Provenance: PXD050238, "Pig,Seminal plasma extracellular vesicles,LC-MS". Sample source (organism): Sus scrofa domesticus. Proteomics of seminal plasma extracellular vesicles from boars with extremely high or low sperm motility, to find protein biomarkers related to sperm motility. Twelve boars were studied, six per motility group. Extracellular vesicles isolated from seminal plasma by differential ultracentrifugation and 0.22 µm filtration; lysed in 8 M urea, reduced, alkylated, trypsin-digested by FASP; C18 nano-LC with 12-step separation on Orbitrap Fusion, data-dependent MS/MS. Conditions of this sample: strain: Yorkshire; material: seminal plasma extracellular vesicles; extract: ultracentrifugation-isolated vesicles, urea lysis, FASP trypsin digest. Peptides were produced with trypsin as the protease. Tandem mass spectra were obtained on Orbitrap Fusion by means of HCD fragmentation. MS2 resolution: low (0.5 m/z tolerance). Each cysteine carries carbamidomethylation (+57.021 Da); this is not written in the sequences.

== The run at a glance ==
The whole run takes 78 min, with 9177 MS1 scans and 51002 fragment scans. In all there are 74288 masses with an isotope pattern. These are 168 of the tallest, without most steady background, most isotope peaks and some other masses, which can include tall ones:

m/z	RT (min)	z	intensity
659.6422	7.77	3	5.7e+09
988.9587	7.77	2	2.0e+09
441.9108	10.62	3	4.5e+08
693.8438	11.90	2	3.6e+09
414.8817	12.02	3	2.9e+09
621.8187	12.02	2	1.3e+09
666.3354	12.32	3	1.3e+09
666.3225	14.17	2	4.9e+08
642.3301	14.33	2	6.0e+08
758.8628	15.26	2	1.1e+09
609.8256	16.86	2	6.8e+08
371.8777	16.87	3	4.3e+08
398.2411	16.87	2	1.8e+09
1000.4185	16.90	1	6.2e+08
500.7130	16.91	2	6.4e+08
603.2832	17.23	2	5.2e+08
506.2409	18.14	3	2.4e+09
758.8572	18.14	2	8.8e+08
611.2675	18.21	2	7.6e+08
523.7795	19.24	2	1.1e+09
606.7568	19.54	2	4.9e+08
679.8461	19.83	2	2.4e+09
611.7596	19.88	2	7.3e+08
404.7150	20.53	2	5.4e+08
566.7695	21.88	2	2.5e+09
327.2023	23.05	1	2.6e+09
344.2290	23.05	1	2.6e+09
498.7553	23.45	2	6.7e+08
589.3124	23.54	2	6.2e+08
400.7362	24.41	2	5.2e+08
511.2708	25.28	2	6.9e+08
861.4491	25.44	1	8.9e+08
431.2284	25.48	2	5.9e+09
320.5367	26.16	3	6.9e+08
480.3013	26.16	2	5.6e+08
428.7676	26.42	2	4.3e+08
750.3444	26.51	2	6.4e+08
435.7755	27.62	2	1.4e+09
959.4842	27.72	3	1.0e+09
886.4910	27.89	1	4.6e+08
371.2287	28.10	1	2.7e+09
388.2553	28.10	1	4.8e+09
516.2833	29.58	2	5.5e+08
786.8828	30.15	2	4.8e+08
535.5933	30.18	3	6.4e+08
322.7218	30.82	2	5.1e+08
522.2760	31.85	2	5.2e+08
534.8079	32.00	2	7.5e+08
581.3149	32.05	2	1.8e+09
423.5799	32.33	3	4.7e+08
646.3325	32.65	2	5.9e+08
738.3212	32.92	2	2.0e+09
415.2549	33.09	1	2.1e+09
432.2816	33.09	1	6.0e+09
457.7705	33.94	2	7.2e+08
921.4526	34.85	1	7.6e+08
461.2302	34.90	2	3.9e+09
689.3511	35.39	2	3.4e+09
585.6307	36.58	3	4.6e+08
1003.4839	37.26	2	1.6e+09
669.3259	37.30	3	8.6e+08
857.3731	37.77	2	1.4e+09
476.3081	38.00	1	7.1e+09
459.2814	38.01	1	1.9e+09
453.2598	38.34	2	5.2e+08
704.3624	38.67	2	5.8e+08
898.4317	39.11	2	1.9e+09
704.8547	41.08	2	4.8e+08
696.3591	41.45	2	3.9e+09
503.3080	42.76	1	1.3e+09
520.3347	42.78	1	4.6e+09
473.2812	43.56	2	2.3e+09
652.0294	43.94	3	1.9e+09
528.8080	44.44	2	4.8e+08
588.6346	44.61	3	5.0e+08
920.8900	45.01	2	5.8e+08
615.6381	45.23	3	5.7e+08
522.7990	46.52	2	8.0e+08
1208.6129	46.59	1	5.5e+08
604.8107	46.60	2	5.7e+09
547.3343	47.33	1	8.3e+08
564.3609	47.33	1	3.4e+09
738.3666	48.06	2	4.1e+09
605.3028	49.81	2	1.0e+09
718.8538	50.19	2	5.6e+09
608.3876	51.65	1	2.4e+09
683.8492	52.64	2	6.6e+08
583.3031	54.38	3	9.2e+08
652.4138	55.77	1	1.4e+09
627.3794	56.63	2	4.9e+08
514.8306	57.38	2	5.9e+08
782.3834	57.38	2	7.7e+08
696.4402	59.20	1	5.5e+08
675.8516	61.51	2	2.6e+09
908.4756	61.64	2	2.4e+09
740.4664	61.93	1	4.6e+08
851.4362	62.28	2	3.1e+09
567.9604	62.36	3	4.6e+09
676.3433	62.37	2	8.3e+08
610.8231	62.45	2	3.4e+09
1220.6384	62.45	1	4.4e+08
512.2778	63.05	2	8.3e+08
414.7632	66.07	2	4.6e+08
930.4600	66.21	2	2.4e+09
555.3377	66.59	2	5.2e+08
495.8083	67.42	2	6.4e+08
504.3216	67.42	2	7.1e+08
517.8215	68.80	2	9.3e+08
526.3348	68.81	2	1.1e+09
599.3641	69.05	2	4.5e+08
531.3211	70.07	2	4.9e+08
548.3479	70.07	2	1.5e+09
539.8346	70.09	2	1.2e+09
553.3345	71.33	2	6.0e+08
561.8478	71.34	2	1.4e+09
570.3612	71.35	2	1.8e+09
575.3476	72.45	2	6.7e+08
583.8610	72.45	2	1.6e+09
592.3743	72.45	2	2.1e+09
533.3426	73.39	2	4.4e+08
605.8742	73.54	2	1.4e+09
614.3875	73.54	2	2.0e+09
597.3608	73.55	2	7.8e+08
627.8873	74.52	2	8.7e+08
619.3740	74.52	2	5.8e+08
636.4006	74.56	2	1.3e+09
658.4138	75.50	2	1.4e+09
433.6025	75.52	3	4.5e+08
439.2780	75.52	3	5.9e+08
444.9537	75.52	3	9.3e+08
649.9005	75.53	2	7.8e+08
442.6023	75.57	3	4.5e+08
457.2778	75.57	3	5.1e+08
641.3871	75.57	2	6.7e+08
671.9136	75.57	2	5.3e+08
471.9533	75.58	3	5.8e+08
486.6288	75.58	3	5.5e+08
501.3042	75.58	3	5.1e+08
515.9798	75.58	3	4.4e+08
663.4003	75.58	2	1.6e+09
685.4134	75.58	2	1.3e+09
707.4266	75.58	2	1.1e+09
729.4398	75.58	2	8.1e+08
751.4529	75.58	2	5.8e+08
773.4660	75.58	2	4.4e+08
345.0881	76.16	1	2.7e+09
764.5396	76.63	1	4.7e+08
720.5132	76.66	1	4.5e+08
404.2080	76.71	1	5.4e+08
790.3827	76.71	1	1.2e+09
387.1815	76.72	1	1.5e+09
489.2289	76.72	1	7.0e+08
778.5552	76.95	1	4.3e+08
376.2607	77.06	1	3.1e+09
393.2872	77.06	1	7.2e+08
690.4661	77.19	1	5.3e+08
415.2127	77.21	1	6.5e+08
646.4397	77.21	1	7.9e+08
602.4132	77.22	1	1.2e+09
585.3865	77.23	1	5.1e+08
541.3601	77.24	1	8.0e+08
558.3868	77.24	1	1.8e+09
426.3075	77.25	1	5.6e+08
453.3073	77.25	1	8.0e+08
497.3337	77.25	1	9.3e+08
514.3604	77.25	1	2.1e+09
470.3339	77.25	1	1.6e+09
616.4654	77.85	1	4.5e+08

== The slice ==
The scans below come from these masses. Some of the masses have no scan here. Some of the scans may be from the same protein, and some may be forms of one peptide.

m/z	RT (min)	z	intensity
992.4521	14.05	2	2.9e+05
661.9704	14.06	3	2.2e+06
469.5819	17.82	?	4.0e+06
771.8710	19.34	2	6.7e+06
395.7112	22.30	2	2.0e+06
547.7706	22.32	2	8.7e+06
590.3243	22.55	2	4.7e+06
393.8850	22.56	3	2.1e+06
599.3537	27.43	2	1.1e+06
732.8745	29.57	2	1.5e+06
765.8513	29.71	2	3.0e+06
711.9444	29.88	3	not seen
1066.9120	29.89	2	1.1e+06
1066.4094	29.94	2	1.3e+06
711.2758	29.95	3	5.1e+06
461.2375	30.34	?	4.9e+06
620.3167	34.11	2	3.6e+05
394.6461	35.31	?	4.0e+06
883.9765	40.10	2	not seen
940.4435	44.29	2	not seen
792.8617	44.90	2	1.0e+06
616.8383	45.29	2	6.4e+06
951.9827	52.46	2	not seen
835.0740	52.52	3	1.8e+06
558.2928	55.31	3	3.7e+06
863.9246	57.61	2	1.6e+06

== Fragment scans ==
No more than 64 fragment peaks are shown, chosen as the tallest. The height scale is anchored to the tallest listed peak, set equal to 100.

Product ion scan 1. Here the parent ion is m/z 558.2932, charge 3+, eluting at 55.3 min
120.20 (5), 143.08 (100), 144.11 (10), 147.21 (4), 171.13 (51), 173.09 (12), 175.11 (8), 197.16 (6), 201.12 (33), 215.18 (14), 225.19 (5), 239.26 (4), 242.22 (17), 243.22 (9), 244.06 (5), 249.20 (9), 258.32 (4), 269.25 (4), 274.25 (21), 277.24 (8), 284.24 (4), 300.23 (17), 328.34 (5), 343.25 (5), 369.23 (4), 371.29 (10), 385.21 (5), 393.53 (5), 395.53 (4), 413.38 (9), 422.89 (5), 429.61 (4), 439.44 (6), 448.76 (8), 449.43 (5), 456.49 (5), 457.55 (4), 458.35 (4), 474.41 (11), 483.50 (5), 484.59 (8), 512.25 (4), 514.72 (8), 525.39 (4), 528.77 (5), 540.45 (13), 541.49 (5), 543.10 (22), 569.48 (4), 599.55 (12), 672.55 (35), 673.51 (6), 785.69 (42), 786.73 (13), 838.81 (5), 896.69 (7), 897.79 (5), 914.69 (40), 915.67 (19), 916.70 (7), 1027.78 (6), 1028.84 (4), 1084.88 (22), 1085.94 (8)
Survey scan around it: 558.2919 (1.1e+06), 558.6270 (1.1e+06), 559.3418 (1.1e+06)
Best candidate: GLDIKQ(deam)EELGDLVDK (confidence 30%)
From: Huntingtin-interacting protein 1 (HIP1, A0A0B8RZH9), if the peptide is right
Identified fragments: a2 143.08; y1 147.21; b2 171.13; a3 258.32; b7++ 393.53; y4-H2O 456.49; y4 474.41; b9++ 514.72; b10++ 543.10; b7 785.69; b7 isotope 786.73; b8-H2O 896.69; b8 914.69; b8 isotope 915.67; b9 1027.78; b9 isotope 1028.84; b10 1084.88; b10 isotope 1085.94

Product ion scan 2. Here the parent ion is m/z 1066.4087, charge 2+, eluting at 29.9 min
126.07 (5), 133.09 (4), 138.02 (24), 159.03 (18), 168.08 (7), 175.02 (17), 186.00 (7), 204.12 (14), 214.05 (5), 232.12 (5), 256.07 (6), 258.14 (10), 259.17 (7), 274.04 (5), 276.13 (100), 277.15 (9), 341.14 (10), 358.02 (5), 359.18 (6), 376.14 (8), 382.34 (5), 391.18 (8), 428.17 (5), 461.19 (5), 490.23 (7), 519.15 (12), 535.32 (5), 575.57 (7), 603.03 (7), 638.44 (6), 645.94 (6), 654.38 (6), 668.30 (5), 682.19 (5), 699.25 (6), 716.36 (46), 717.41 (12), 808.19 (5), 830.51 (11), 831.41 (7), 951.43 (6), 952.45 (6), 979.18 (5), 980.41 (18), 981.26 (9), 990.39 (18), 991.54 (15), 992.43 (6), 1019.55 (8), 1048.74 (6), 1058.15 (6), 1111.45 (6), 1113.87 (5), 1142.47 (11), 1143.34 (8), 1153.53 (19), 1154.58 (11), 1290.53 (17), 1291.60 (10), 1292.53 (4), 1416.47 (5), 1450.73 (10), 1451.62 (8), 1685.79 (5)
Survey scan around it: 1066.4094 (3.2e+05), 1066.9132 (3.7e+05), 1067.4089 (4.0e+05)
Best candidate: GDWCYCHYCNPEVDTR (confidence 99%)
From: Epididymal protein 13 (A0A4X1T4H8)
Identified fragments: W immonium 159.03; y1 175.02; y2-H2O 258.14; y2 276.13; b3-H2O 341.14; b3 359.18; y3 391.18; y4 490.23; b4 519.15; y10++ 645.94; b5 682.19; y6-NH3 699.25; y6 716.36; y6 isotope 717.41; y7 830.51; y7 isotope 831.41; a7 951.43; b7 979.18; y14++ 980.41; y8 990.39; b8 1142.47; b8 isotope 1143.34; y9 1153.53; y9 isotope 1154.58; y10 1290.53; y10 isotope 1291.60; b10 1416.47; y11 1450.73; y11 isotope 1451.62

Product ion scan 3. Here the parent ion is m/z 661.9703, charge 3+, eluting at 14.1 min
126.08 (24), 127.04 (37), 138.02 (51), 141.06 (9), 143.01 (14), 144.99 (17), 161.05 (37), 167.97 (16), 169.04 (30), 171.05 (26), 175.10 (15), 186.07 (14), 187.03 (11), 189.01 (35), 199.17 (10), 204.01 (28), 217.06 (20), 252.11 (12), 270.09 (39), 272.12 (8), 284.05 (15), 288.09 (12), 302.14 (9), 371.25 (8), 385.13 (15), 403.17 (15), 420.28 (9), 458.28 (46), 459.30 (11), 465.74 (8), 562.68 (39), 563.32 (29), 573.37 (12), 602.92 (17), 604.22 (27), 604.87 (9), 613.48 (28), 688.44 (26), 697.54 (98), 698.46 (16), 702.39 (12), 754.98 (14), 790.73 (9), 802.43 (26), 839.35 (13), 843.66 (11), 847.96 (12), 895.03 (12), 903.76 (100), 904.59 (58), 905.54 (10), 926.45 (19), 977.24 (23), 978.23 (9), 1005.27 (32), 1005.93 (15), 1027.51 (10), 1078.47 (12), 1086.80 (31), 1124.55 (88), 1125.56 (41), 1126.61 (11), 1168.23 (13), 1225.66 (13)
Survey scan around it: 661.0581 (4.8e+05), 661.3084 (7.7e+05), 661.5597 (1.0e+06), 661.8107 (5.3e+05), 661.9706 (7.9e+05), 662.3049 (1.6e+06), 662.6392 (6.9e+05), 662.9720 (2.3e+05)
Best candidate: TSTDADPATPTSHEDSPVR (confidence 99%)
From: Fatty acid synthase (A0A4X1U8L3)
Identified fragments: a2 161.05; b2-H2O 171.05; y1 175.10; b2 189.01; b3-H2O 272.12; y3 371.25; y7++ 420.28; y4 458.28; y4 isotope 459.30; y10++ 562.68; y5 or b12++ 573.37; y11++ 613.48; b7 or y13-H2O++ 688.44; y13++ 697.54; y6 702.39; y14++ or b15-H2O++ 754.98; y15++ 790.73; y7 839.35; y16++ 847.96; y8 926.45; y9 1027.51; y10 1124.55; y10 isotope 1125.56; y11 1225.66

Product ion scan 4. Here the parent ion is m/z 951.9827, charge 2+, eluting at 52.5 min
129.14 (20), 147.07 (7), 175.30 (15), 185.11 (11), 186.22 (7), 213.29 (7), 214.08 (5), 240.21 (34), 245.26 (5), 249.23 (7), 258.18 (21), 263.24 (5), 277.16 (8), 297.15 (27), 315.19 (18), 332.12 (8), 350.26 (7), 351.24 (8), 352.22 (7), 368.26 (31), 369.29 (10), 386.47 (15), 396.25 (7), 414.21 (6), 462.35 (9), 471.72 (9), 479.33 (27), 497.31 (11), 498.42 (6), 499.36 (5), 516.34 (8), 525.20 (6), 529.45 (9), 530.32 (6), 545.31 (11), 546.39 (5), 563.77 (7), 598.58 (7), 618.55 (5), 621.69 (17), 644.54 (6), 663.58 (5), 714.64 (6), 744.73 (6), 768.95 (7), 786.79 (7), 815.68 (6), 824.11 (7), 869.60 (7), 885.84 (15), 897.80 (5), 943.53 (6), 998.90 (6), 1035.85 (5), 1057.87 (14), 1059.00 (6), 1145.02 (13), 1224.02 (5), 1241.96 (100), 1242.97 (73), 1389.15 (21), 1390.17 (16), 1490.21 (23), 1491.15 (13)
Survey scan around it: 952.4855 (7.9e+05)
Best candidate: EQGVTFPSGDVQEQLIR (confidence 99%)
From: Fatty acid synthase (A0A4X1U8L3)
Identified fragments: y1 175.30; b2-H2O 240.21; b2 258.18; b3 315.19; a4 386.47; y4 or y9++ 529.45; y11++ 621.69; b6-H2O 644.54; y6 786.79; y7 885.84; y9 1057.87; y9 isotope 1059.00; y10 1145.02; y11-H2O 1224.02; y11 1241.96; y11 isotope 1242.97; y12 1389.15; y12 isotope 1390.17; y13 1490.21; y13 isotope 1491.15

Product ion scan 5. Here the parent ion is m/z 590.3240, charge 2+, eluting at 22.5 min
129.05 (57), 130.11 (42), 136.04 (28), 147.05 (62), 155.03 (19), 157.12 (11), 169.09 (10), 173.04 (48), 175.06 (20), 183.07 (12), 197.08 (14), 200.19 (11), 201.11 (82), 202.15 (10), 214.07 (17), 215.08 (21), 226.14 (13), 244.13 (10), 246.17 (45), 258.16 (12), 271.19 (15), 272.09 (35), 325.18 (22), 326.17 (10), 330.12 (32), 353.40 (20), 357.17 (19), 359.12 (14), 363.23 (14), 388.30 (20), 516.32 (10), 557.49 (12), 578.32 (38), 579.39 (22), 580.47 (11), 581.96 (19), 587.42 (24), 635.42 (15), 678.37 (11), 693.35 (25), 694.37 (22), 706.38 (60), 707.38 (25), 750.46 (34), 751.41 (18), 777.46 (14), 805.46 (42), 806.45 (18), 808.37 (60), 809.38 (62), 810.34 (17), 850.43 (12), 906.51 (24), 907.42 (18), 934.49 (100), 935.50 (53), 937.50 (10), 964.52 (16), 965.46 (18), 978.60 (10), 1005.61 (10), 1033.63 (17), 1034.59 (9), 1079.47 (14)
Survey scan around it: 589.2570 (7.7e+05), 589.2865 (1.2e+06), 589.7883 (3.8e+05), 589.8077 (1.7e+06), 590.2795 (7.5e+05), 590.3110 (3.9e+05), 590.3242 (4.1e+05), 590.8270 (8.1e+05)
Best candidate: RSDLYAVEVK (confidence 99%)
From: Omega-amidase NIT2 (A0A8D1E837)
Identified fragments: a1 or y1-H2O 129.05; Y immonium 136.04; y1 147.05; b2-H2O 226.14; b2 244.13; y2 246.17; b3 359.12; b5 635.42; a6 678.37; b6 706.38; b6 isotope 707.38; a7 777.46; b7 805.46; b7 isotope 806.45; a8 906.51; b8 934.49; b8 isotope 935.50; b9 1033.63; b9 isotope 1034.59

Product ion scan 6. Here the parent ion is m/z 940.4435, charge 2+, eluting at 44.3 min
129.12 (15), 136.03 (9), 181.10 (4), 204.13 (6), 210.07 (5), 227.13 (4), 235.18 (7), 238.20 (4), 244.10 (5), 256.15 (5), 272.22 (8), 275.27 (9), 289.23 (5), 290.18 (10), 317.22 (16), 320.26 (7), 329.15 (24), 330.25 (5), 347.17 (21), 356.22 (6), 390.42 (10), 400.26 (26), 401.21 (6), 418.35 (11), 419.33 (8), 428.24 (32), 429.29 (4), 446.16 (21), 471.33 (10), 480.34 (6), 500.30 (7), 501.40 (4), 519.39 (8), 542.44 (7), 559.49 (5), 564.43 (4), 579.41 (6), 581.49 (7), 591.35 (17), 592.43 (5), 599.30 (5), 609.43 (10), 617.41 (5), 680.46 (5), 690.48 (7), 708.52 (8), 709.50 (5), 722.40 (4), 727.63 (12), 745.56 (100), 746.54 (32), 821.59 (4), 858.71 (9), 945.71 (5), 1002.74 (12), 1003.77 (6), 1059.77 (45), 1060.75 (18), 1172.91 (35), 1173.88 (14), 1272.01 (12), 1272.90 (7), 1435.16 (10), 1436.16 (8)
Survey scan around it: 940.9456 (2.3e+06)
Best candidate: ECGVYVIGGSIPEEDAGK (confidence 99%)
From: Omega-amidase NIT2 (A0A8D1E837)
Identified fragments: Y immonium 136.03; b2-H2O 272.22; y3 275.27; b2 290.18; b3-H2O 329.15; b3 347.17; y4 390.42; a4 418.35; b4-H2O 428.24; b4-H2O isotope 429.29; b4 446.16; y5 519.39; a5 581.49; b5-H2O 591.35; b5-H2O isotope 592.43; b5 609.43; a6 680.46; b6-H2O 690.48; b6 708.52; b6 isotope 709.50; y7-H2O 727.63; y7 745.56; y7 isotope 746.54; b7 821.59; y8 858.71; y9 945.71; y10 1002.74; y10 isotope 1003.77; y11 1059.77; y11 isotope 1060.75; y12 1172.91; y12 isotope 1173.88; y13 1272.01; y13 isotope 1272.90; y14 1435.16; y14 isotope 1436.16

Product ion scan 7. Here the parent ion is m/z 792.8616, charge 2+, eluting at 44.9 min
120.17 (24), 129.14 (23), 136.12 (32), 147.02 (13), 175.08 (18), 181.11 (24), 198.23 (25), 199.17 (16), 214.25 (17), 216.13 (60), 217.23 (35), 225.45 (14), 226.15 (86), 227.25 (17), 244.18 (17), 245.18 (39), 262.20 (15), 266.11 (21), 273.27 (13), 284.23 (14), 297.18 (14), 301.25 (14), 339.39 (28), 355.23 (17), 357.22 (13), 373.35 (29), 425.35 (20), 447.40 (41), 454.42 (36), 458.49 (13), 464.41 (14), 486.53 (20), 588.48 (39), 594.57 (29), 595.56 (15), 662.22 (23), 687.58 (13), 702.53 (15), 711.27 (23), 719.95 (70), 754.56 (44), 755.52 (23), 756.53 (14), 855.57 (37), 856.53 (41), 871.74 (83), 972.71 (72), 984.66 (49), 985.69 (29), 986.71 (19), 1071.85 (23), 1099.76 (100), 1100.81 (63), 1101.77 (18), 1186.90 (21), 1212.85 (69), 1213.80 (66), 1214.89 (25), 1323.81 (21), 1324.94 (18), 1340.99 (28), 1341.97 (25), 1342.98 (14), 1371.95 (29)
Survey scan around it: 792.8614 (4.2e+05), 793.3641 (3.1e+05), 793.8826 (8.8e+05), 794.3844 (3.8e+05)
Best candidate: FPQLDETCFANSR (confidence 99%)
From: Fatty acid synthase (A0A4X1U8L3)
Identified fragments: b2 245.18; y2 262.20; b3-H2O 355.23; b3 373.35; y4 447.40; a4 458.49; b4 486.53; y5 594.57; y5 isotope 595.56; y6 754.56; y6 isotope 755.52; y7 855.57; y8 984.66; y8 isotope 985.69; y9 1099.76; y9 isotope 1100.81; y10 1212.85; y10 isotope 1213.80; b11 1323.81; b11 isotope 1324.94; y11 1340.99; y11 isotope 1341.97

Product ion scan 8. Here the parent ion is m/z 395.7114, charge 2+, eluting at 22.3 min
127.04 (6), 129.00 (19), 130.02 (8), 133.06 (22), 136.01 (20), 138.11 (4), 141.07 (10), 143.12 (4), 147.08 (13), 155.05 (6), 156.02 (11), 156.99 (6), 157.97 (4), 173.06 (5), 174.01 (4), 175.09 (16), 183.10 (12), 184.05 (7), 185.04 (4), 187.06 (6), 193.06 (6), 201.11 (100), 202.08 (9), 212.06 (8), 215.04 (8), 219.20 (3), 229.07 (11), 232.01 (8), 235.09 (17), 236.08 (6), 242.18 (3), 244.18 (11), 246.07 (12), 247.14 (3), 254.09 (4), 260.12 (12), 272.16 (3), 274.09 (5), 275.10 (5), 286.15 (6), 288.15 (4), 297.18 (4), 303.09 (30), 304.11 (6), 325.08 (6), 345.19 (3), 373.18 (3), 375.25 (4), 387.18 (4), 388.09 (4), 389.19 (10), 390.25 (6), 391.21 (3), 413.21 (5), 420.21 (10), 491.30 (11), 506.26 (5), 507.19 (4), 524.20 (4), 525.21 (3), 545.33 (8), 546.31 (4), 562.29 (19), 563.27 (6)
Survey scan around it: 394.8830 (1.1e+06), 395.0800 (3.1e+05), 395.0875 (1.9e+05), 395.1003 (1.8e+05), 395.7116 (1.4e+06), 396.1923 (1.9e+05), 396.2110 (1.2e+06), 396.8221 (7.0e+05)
Best candidate: not identified

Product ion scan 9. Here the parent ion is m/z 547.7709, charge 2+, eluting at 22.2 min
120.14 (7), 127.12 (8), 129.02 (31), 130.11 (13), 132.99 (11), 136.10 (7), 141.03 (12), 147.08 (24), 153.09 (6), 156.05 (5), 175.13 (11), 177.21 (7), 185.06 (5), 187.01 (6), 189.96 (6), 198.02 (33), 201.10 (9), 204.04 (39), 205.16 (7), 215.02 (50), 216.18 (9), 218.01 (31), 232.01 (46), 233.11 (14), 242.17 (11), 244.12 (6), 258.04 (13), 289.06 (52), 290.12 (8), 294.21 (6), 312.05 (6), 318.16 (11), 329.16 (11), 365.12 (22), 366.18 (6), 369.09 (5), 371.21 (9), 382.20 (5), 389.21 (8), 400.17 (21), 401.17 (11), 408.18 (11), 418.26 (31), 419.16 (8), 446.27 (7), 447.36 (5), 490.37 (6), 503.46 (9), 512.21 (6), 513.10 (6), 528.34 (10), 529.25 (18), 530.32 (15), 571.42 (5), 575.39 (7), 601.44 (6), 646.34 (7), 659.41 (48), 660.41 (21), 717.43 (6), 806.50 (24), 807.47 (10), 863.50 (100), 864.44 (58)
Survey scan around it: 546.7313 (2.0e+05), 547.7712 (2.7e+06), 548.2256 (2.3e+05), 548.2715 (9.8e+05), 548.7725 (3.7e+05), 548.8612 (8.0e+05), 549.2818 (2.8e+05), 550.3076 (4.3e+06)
Best candidate: ACGFIQEAAK (confidence 99%)
From: Omega-amidase NIT2 (A0A8D1E837)
Identified fragments: F immonium 120.14; y1-H2O 129.02; y1 147.08; y2-NH3 201.10; a2 204.04; y2 218.01; b2 232.01; b3 or y3 289.06; y4-H2O 400.17; a4 408.18; y4 418.26; y4 isotope 419.16; y9++ 512.21; y5-H2O 528.34; y5-NH3 529.25; y6 659.41; y6 isotope 660.41; y7 806.50; y7 isotope 807.47; y8 863.50; y8 isotope 864.44

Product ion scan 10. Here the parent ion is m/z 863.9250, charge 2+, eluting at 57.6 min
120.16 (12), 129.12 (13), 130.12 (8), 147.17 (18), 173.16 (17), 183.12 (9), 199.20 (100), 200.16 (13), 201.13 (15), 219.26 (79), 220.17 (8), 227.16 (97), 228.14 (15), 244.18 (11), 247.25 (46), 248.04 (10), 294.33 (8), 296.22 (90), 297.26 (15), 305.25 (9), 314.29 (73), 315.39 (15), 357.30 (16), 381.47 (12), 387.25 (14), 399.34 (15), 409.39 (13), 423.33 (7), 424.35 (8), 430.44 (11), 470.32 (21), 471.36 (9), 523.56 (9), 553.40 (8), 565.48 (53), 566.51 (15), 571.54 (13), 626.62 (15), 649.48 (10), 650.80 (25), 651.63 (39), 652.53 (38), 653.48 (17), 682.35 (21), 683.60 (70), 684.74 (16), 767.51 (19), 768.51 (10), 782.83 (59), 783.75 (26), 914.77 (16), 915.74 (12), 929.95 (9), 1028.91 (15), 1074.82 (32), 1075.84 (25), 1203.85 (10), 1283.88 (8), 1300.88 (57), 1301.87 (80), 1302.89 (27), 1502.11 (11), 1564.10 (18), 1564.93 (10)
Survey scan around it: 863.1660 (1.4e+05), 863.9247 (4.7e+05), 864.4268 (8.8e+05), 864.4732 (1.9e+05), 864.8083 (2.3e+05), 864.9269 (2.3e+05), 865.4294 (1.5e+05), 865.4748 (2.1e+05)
Best candidate: IISLPECFN(deam)SPYGTK (confidence 98%)
From: Omega-amidase NIT2 (A0A8D1E837)
Identified fragments: F immonium 120.16; y1-H2O 129.12; y1 147.17; a2 199.20; b2 227.16; b3-H2O 296.22; y3 305.25; b3 314.29; a4 399.34; b4-H2O 409.39; y5 565.48; y5 isotope 566.51; y7 767.51; y7 isotope 768.51; y8 914.77; y8 isotope 915.74; y9 1074.82; y9 isotope 1075.84; y10 1203.85; y11-NH3 1283.88; y11 1300.88

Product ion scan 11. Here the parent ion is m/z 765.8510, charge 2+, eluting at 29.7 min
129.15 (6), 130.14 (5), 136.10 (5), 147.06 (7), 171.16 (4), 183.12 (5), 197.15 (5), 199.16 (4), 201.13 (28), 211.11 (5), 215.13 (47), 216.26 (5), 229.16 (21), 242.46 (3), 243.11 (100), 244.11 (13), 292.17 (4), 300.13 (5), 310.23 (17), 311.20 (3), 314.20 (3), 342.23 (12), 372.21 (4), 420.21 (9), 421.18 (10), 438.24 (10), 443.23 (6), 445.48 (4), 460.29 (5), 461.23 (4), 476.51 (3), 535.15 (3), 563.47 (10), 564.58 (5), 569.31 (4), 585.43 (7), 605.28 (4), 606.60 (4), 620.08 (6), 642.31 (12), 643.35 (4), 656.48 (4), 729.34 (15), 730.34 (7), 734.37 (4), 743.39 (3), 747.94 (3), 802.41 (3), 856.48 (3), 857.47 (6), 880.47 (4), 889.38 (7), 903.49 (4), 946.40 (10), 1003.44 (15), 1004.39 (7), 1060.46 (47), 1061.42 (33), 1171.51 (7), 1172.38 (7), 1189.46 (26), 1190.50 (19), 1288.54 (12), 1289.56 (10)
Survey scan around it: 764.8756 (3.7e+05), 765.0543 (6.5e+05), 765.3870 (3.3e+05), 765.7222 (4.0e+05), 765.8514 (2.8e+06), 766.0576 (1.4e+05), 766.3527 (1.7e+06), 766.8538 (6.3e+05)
Best candidate: LEVEGGGCSGFQYK (confidence 99%)
From: Iron-sulfur cluster assembly 2 homolog, mitochondrial (ISCA2, A0A5G2RC38)
Identified fragments: y1-H2O 129.15; Y immonium 136.10; y1 147.06; a2 215.13; b2 243.11; y2-H2O 292.17; y2 310.23; a3 314.20; b3 342.23; y3-H2O 420.21; y3-NH3 421.18; y3 438.24; a4 443.23; y5 or b7 642.31; y6 729.34; y6 isotope 730.34; b8 802.41; y8 or b10 946.40; y9 1003.44; y9 isotope 1004.39; y10 1060.46; y10 isotope 1061.42; y11-H2O 1171.51; y11-NH3 1172.38; y11 1189.46; y11 isotope 1190.50; y12 1288.54; y12 isotope 1289.56

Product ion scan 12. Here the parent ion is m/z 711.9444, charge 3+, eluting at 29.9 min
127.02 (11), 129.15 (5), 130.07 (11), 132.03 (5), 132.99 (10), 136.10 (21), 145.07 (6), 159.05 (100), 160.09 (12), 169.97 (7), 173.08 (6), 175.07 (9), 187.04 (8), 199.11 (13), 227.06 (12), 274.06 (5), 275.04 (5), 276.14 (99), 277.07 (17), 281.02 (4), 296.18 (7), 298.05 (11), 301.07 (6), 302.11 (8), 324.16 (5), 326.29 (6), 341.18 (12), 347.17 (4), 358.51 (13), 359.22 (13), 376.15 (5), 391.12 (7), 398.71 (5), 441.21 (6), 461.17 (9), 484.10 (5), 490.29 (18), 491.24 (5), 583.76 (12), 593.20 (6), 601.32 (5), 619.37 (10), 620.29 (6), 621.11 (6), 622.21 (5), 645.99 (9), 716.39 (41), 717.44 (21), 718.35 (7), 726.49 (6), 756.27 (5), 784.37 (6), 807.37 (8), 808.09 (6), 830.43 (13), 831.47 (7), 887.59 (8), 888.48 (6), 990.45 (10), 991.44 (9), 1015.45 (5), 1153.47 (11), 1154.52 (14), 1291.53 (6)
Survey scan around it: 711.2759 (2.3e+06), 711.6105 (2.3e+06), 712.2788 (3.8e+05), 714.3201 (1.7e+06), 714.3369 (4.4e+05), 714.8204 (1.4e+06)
Best candidate: GDWCYCHYCNPEVDTR with an M+2 precursor (confidence 99%)
From: Epididymal protein 13 (A0A4X1T4H8)
Identified fragments: Y immonium 136.10; a2 145.07; W immonium 159.05; b2 173.08; y1 175.07; y2 276.14; b3-H2O 341.18; b3 359.22; y3 391.12; y4 490.29; y5-H2O 601.32; y5 619.37; y10++ 645.99; y6 716.39; y6 isotope 717.44; y12++ 807.37; y7 830.43; y7 isotope 831.47; y13++ 887.59; y8 990.45; y9 1153.47

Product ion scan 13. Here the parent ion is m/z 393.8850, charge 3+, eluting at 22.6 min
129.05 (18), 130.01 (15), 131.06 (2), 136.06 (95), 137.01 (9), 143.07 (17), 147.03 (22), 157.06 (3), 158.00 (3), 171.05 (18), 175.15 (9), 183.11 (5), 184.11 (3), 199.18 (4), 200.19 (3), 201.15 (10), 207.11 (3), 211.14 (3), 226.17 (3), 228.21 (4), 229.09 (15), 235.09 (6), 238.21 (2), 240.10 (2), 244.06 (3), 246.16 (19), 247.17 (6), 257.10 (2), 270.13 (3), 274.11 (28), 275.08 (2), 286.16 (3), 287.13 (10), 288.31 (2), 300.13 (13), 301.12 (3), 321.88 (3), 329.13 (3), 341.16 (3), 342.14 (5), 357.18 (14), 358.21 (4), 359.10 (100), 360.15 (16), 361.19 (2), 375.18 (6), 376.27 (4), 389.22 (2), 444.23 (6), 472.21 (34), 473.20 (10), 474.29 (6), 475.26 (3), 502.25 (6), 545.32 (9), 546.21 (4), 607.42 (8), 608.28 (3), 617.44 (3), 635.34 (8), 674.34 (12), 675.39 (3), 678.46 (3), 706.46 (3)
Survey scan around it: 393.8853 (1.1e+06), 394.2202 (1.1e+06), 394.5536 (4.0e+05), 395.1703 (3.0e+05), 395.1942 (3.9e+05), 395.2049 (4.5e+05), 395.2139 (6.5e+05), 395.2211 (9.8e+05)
Same neutral mass as scan 5, at another charge and at about the same time. The peaks in common include scan 5's b2, b3, b5, y1 and y2.
Best candidate: RSDLYAVEVK (confidence 99%)
From: Omega-amidase NIT2 (A0A8D1E837)
Identified fragments: y1-H2O or a1 129.05; Y immonium 136.06; y1 147.03; b2 244.06; y2 246.16; b3-H2O 341.16; b3-NH3 342.14; y3-H2O 357.18; b3 359.10; b3 isotope 360.15; y3 375.18; b4 472.21; b4 isotope 473.20; y5 545.32; y5 isotope 546.21; b5 635.34

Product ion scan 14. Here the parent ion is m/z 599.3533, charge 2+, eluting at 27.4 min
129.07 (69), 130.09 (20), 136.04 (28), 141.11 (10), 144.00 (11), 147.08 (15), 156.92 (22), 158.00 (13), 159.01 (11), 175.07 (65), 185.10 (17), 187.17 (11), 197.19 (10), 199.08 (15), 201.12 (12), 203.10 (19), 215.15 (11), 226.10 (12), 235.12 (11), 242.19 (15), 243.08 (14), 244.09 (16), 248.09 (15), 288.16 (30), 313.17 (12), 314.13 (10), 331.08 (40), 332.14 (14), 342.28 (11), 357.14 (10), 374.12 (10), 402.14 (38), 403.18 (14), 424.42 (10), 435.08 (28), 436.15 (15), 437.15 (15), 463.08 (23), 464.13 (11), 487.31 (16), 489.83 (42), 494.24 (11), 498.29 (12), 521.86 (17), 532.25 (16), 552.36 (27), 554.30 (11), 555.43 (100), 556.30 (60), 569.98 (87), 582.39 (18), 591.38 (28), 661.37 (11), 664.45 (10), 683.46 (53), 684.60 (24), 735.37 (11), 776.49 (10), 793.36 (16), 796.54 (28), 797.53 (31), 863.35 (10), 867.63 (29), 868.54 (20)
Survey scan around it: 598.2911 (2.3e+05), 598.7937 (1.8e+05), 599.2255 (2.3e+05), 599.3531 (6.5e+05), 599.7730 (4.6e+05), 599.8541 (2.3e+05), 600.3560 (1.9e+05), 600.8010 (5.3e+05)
Best candidate: SDQALKPLGLR (confidence 99%)
From: Fatty acid synthase (A0A4X1U8L3)
Identified fragments: y1 or a2 175.07; b2-H2O 185.10; b2 203.10; y2 288.16; b3 331.08; y6++ 342.28; a4 374.12; b4 402.14; b4 isotope 403.18; y9++ or b5-NH3 498.29; y5 555.43; y6 683.46; y6 isotope 684.60; y7 796.54; y8 867.63; y8 isotope 868.54

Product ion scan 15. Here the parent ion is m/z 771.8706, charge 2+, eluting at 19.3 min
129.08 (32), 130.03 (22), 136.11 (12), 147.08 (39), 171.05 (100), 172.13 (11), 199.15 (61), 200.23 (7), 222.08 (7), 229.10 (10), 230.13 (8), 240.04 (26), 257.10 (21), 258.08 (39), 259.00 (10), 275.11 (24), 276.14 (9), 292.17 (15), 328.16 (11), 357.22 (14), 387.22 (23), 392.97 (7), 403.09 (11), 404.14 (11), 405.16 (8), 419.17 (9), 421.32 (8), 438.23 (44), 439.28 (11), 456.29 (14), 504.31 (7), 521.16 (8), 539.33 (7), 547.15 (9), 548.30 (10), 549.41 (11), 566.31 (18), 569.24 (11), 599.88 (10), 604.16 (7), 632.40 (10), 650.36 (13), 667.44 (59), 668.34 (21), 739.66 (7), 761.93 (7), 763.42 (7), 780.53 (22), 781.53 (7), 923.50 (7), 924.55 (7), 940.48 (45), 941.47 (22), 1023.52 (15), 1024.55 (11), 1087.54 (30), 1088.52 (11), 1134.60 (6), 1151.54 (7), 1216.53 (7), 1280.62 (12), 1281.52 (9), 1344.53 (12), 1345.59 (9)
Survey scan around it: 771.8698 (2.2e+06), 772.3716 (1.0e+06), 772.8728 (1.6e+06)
Best candidate: VVEQM(ox)CITQYQK (confidence 99%)
From: Major prion protein (PRNP, P49927)
Identified fragments: y1-H2O 129.08; Y immonium 136.11; y1 147.08; a2 171.05; b2 199.15; y2-H2O 257.10; y2 275.11; b3 328.16; y3-NH3 421.32; y3 438.23; b4 456.29; y4-H2O 548.30; y4 566.31; y5-NH3 650.36; y5 667.44; y5 isotope 668.34; y6 780.53; y6 isotope 781.53; y7-NH3 923.50; y7 940.48; y7 isotope 941.47; y8 1087.54; y10 1344.53; y10 isotope 1345.59

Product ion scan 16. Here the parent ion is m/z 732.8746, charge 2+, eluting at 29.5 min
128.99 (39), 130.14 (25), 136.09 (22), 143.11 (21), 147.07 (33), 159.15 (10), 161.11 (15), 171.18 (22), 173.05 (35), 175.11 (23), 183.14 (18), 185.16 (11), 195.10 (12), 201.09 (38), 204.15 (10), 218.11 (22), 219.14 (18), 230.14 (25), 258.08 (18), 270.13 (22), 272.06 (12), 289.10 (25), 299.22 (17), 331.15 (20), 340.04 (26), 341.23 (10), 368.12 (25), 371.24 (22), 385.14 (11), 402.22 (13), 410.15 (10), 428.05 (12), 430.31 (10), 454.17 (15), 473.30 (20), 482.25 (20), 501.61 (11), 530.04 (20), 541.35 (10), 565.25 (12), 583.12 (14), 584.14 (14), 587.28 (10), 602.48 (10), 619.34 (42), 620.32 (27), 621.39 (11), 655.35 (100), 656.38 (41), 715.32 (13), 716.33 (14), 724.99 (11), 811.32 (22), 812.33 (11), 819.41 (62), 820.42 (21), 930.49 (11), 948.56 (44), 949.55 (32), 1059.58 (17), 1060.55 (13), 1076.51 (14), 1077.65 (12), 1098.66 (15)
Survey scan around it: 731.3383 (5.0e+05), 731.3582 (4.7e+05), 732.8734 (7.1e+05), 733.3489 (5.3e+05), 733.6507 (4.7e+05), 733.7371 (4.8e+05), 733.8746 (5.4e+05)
Best candidate: LSSTQESICQLAK (confidence 99%)
From: Huntingtin-interacting protein 1 (HIP1, A0A0B8RZH9)
Identified fragments: y1-H2O 128.99; y1 147.07; a2 173.05; b2-H2O 183.14; b2 201.09; y2 218.11; b3-H2O 270.13; y3 331.15; b4-H2O 371.24; y7++ 410.15; y5 619.34; b7-H2O or y6-NH3 715.32; b7-NH3 716.33; y7 819.41; y7 isotope 820.42; y8-H2O 930.49; y8 948.56; y8 isotope 949.55; y9 1076.51; y9 isotope 1077.65

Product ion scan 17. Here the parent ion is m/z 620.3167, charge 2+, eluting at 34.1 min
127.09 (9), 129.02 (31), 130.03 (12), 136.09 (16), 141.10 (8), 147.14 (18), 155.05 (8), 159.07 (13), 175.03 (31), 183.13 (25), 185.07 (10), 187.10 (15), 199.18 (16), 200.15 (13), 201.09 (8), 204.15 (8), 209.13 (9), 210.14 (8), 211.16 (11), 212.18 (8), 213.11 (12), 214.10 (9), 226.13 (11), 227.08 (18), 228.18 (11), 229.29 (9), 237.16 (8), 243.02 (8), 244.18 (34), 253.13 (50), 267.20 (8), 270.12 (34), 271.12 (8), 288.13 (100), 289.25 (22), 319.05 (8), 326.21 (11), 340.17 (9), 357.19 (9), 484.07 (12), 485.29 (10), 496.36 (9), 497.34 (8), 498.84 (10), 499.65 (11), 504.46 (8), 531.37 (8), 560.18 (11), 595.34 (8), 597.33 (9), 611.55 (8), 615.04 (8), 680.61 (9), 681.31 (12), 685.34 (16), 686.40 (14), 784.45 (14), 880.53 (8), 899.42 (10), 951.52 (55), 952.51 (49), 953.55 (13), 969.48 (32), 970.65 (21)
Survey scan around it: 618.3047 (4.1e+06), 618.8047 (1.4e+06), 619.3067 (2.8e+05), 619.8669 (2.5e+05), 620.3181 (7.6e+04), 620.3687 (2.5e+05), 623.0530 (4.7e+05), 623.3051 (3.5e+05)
Best candidate: none found

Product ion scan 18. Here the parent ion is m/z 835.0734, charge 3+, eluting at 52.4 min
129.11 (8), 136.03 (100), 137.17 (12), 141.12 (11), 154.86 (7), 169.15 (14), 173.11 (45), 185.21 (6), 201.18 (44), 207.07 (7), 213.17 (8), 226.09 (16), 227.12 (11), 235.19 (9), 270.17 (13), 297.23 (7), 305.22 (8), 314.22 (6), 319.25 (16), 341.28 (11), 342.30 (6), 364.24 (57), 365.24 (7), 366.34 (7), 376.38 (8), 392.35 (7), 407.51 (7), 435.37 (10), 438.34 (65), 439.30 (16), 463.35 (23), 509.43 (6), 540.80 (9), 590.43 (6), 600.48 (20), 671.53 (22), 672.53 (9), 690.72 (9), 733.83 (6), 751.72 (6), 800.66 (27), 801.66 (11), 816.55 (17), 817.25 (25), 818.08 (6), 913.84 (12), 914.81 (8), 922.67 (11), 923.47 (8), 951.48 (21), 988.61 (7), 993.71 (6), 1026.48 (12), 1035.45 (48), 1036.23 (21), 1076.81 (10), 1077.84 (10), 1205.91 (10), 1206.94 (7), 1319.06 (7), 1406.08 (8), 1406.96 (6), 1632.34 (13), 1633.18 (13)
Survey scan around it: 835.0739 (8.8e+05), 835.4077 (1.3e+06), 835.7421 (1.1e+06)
Best candidate: SLYAPAGPDPESLEYIEAHGTGTK (confidence 99%)
From: Fatty acid synthase (A0A4X1U8L3)
Identified fragments: y1-H2O 129.11; Y immonium 136.03; a2 173.11; b2 201.18; y3 305.22; b3 364.24; b3 isotope 365.24; b4 435.37; y5 463.35; y6 600.48; y7 671.53; y7 isotope 672.53; y20+++ 690.72; y8 800.66; y8 isotope 801.66; y15++ 816.55; y9 or y17-H2O++ 913.84; y17++ 922.67; y20-H2O++ or y20-NH3++ 1026.48; y20++ 1035.45; y10 1076.81; y11 1205.91; y11 isotope 1206.94; y13 1406.08; y13 isotope 1406.96

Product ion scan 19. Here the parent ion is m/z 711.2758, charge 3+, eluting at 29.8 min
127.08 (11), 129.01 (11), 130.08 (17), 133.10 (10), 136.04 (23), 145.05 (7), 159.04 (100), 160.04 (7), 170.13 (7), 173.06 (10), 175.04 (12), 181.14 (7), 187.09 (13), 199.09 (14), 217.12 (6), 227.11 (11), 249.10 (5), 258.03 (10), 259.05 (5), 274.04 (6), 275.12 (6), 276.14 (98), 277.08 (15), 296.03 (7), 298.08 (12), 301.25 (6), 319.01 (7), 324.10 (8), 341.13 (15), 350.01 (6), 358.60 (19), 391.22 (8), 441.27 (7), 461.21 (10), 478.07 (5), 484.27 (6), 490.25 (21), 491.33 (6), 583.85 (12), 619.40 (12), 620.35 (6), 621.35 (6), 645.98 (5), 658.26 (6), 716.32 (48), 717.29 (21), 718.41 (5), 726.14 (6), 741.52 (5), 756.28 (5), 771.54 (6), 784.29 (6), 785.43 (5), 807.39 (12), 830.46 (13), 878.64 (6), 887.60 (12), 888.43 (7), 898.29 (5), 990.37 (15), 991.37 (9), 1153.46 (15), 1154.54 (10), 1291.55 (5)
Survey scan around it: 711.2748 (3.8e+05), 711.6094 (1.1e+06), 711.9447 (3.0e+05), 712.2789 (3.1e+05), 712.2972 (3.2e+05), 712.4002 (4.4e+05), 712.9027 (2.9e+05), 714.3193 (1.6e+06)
The same neutral mass as scan 2, at another charge and at about the same time. Shared peaks include that scan's y2, y3, y4, y6, y7, y8, y9 and y10++.
Best candidate: GDWCYCHYCNPEVDTR (confidence 99%)
From: Epididymal protein 13 (A0A4X1T4H8)
Identified fragments: Y immonium 136.04; a2 145.05; W immonium 159.04; b2 173.06; y1 175.04; y2-H2O 258.03; y2 276.14; b3-H2O 341.13; y6++ 358.60; y3 391.22; y4 490.25; y4 isotope 491.33; y5 619.40; y10++ 645.98; y6 716.32; y6 isotope 717.29; y12++ 807.39; y7 830.46; y13++ 887.60; y8 990.37; y8 isotope 991.37; y9 1153.46; y9 isotope 1154.54

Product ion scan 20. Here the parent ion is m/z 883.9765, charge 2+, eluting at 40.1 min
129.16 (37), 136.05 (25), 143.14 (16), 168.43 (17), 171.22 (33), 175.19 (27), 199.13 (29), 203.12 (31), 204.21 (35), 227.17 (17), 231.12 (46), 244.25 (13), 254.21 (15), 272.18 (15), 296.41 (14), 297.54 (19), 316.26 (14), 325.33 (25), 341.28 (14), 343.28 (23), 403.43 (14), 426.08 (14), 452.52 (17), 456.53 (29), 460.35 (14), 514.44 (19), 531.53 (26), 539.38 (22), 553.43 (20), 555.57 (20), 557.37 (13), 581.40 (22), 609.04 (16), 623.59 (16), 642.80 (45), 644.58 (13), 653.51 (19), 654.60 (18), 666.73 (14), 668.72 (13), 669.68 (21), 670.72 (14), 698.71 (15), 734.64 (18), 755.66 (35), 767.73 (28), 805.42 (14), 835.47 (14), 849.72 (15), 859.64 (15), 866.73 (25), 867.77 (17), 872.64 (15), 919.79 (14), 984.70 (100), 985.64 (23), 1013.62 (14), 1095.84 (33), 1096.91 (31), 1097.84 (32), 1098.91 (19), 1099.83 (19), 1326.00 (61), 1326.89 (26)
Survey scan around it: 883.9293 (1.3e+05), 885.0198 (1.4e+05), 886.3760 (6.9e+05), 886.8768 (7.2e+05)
Best candidate: VAATVDLITQSHAGLDR (confidence 98%)
From: Fatty acid synthase (A0A4X1U8L3)
Identified fragments: a2 143.14; b2 171.22; y1 175.19; b4-H2O 325.33; b4 343.28; y3 403.43; y4 460.35; y5-NH3 514.44; y5 531.53; b6-H2O 539.38; b6 557.37; y6 668.72; y7 755.66; b9-H2O 866.73; b9-H2O isotope 867.77; y9 984.70; y9 isotope 985.64; y10 1097.84; y10 isotope 1098.91; b11 1099.83; y12 1326.00; y12 isotope 1326.89

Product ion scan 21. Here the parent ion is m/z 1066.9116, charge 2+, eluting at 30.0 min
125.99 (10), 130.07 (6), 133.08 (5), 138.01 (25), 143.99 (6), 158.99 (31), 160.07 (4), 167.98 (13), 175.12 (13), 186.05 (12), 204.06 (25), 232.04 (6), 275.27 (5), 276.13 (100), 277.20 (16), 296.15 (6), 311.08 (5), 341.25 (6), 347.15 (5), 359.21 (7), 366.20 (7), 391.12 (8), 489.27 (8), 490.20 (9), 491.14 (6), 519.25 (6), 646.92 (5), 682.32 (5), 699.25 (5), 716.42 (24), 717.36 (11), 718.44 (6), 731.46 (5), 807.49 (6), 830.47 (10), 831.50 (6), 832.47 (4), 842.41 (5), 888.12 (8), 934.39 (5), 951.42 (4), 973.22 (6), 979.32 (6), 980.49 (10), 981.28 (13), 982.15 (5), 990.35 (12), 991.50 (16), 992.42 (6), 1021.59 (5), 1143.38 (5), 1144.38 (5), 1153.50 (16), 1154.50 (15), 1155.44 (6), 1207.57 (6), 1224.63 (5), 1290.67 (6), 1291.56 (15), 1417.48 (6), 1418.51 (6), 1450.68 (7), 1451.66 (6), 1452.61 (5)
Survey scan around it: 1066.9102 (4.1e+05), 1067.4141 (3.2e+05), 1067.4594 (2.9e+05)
Best candidate: GDWCYCHYCNPEVDTR with an M+1 precursor (confidence 99%)
From: Epididymal protein 13 (A0A4X1T4H8)
Identified fragments: W immonium 158.99; y1 175.12; y2 276.13; b3-H2O 341.25; b3 359.21; y3 391.12; y4 490.20; b4 519.25; b5 682.32; y6-NH3 699.25; y6 716.42; y6 isotope 717.36; y12++ 807.49; y7 830.47; y7 isotope 831.50; b6 842.41; a7 951.42; b7 979.32; y14++ 980.49; y8 990.35; y9 1153.50; y10 1290.67; y11 1450.68; y11 isotope 1451.66

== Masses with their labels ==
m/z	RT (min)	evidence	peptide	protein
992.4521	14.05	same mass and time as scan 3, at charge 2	TSTDADPATPTSHEDSPVR	Fatty acid synthase (A0A4X1U8L3)
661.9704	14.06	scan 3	TSTDADPATPTSHEDSPVR	Fatty acid synthase (A0A4X1U8L3)
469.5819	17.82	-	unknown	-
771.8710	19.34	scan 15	VVEQM(ox)CITQYQK	PRNP
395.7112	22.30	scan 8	unknown	-
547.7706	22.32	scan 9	ACGFIQEAAK	Omega-amidase NIT2 (A0A8D1E837)
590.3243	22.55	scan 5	RSDLYAVEVK	Omega-amidase NIT2 (A0A8D1E837)
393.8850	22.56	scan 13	RSDLYAVEVK	Omega-amidase NIT2 (A0A8D1E837)
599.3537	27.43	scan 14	SDQALKPLGLR	Fatty acid synthase (A0A4X1U8L3)
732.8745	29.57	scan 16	LSSTQESICQLAK	HIP1
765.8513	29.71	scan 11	LEVEGGGCSGFQYK	ISCA2
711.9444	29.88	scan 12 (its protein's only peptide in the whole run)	GDWCYCHYCNPEVDTR with an M+2 precursor	Epididymal protein 13 (A0A4X1T4H8) (rests on one peptide)
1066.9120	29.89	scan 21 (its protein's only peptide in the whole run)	GDWCYCHYCNPEVDTR with an M+1 precursor	Epididymal protein 13 (A0A4X1T4H8) (rests on one peptide)
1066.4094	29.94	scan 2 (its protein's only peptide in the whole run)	GDWCYCHYCNPEVDTR	Epididymal protein 13 (A0A4X1T4H8) (rests on one peptide)
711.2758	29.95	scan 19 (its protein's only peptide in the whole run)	GDWCYCHYCNPEVDTR	Epididymal protein 13 (A0A4X1T4H8) (rests on one peptide)
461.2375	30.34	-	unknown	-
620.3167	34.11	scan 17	unknown	-
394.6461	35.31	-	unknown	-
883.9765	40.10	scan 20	VAATVDLITQSHAGLDR	Fatty acid synthase (A0A4X1U8L3)
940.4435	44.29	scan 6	ECGVYVIGGSIPEEDAGK	Omega-amidase NIT2 (A0A8D1E837)
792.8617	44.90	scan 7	FPQLDETCFANSR	Fatty acid synthase (A0A4X1U8L3)
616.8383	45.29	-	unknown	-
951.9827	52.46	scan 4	EQGVTFPSGDVQEQLIR	Fatty acid synthase (A0A4X1U8L3)
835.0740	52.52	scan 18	SLYAPAGPDPESLEYIEAHGTGTK	Fatty acid synthase (A0A4X1U8L3)
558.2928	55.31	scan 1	GLDIKQ(deam)EELGDLVDK (only a guess)	HIP1, if the peptide is right
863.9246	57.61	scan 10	IISLPECFN(deam)SPYGTK	Omega-amidase NIT2 (A0A8D1E837)

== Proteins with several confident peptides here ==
- Scans 3, 4, 7, 14, 18 and 20: 6 peptides of Fatty acid synthase (A0A4X1U8L3). These scans cover residues 258-298, 551-561, 1740-1752, 2223-2241 and 2426-2442 of its 2540 residues.
- Scans 5, 6, 9, 10 and 13: 4 peptides of Omega-amidase NIT2 (A0A8D1E837). These scans cover residues 35-44, 49-63, 86-103 and 276-285 of its 287 residues.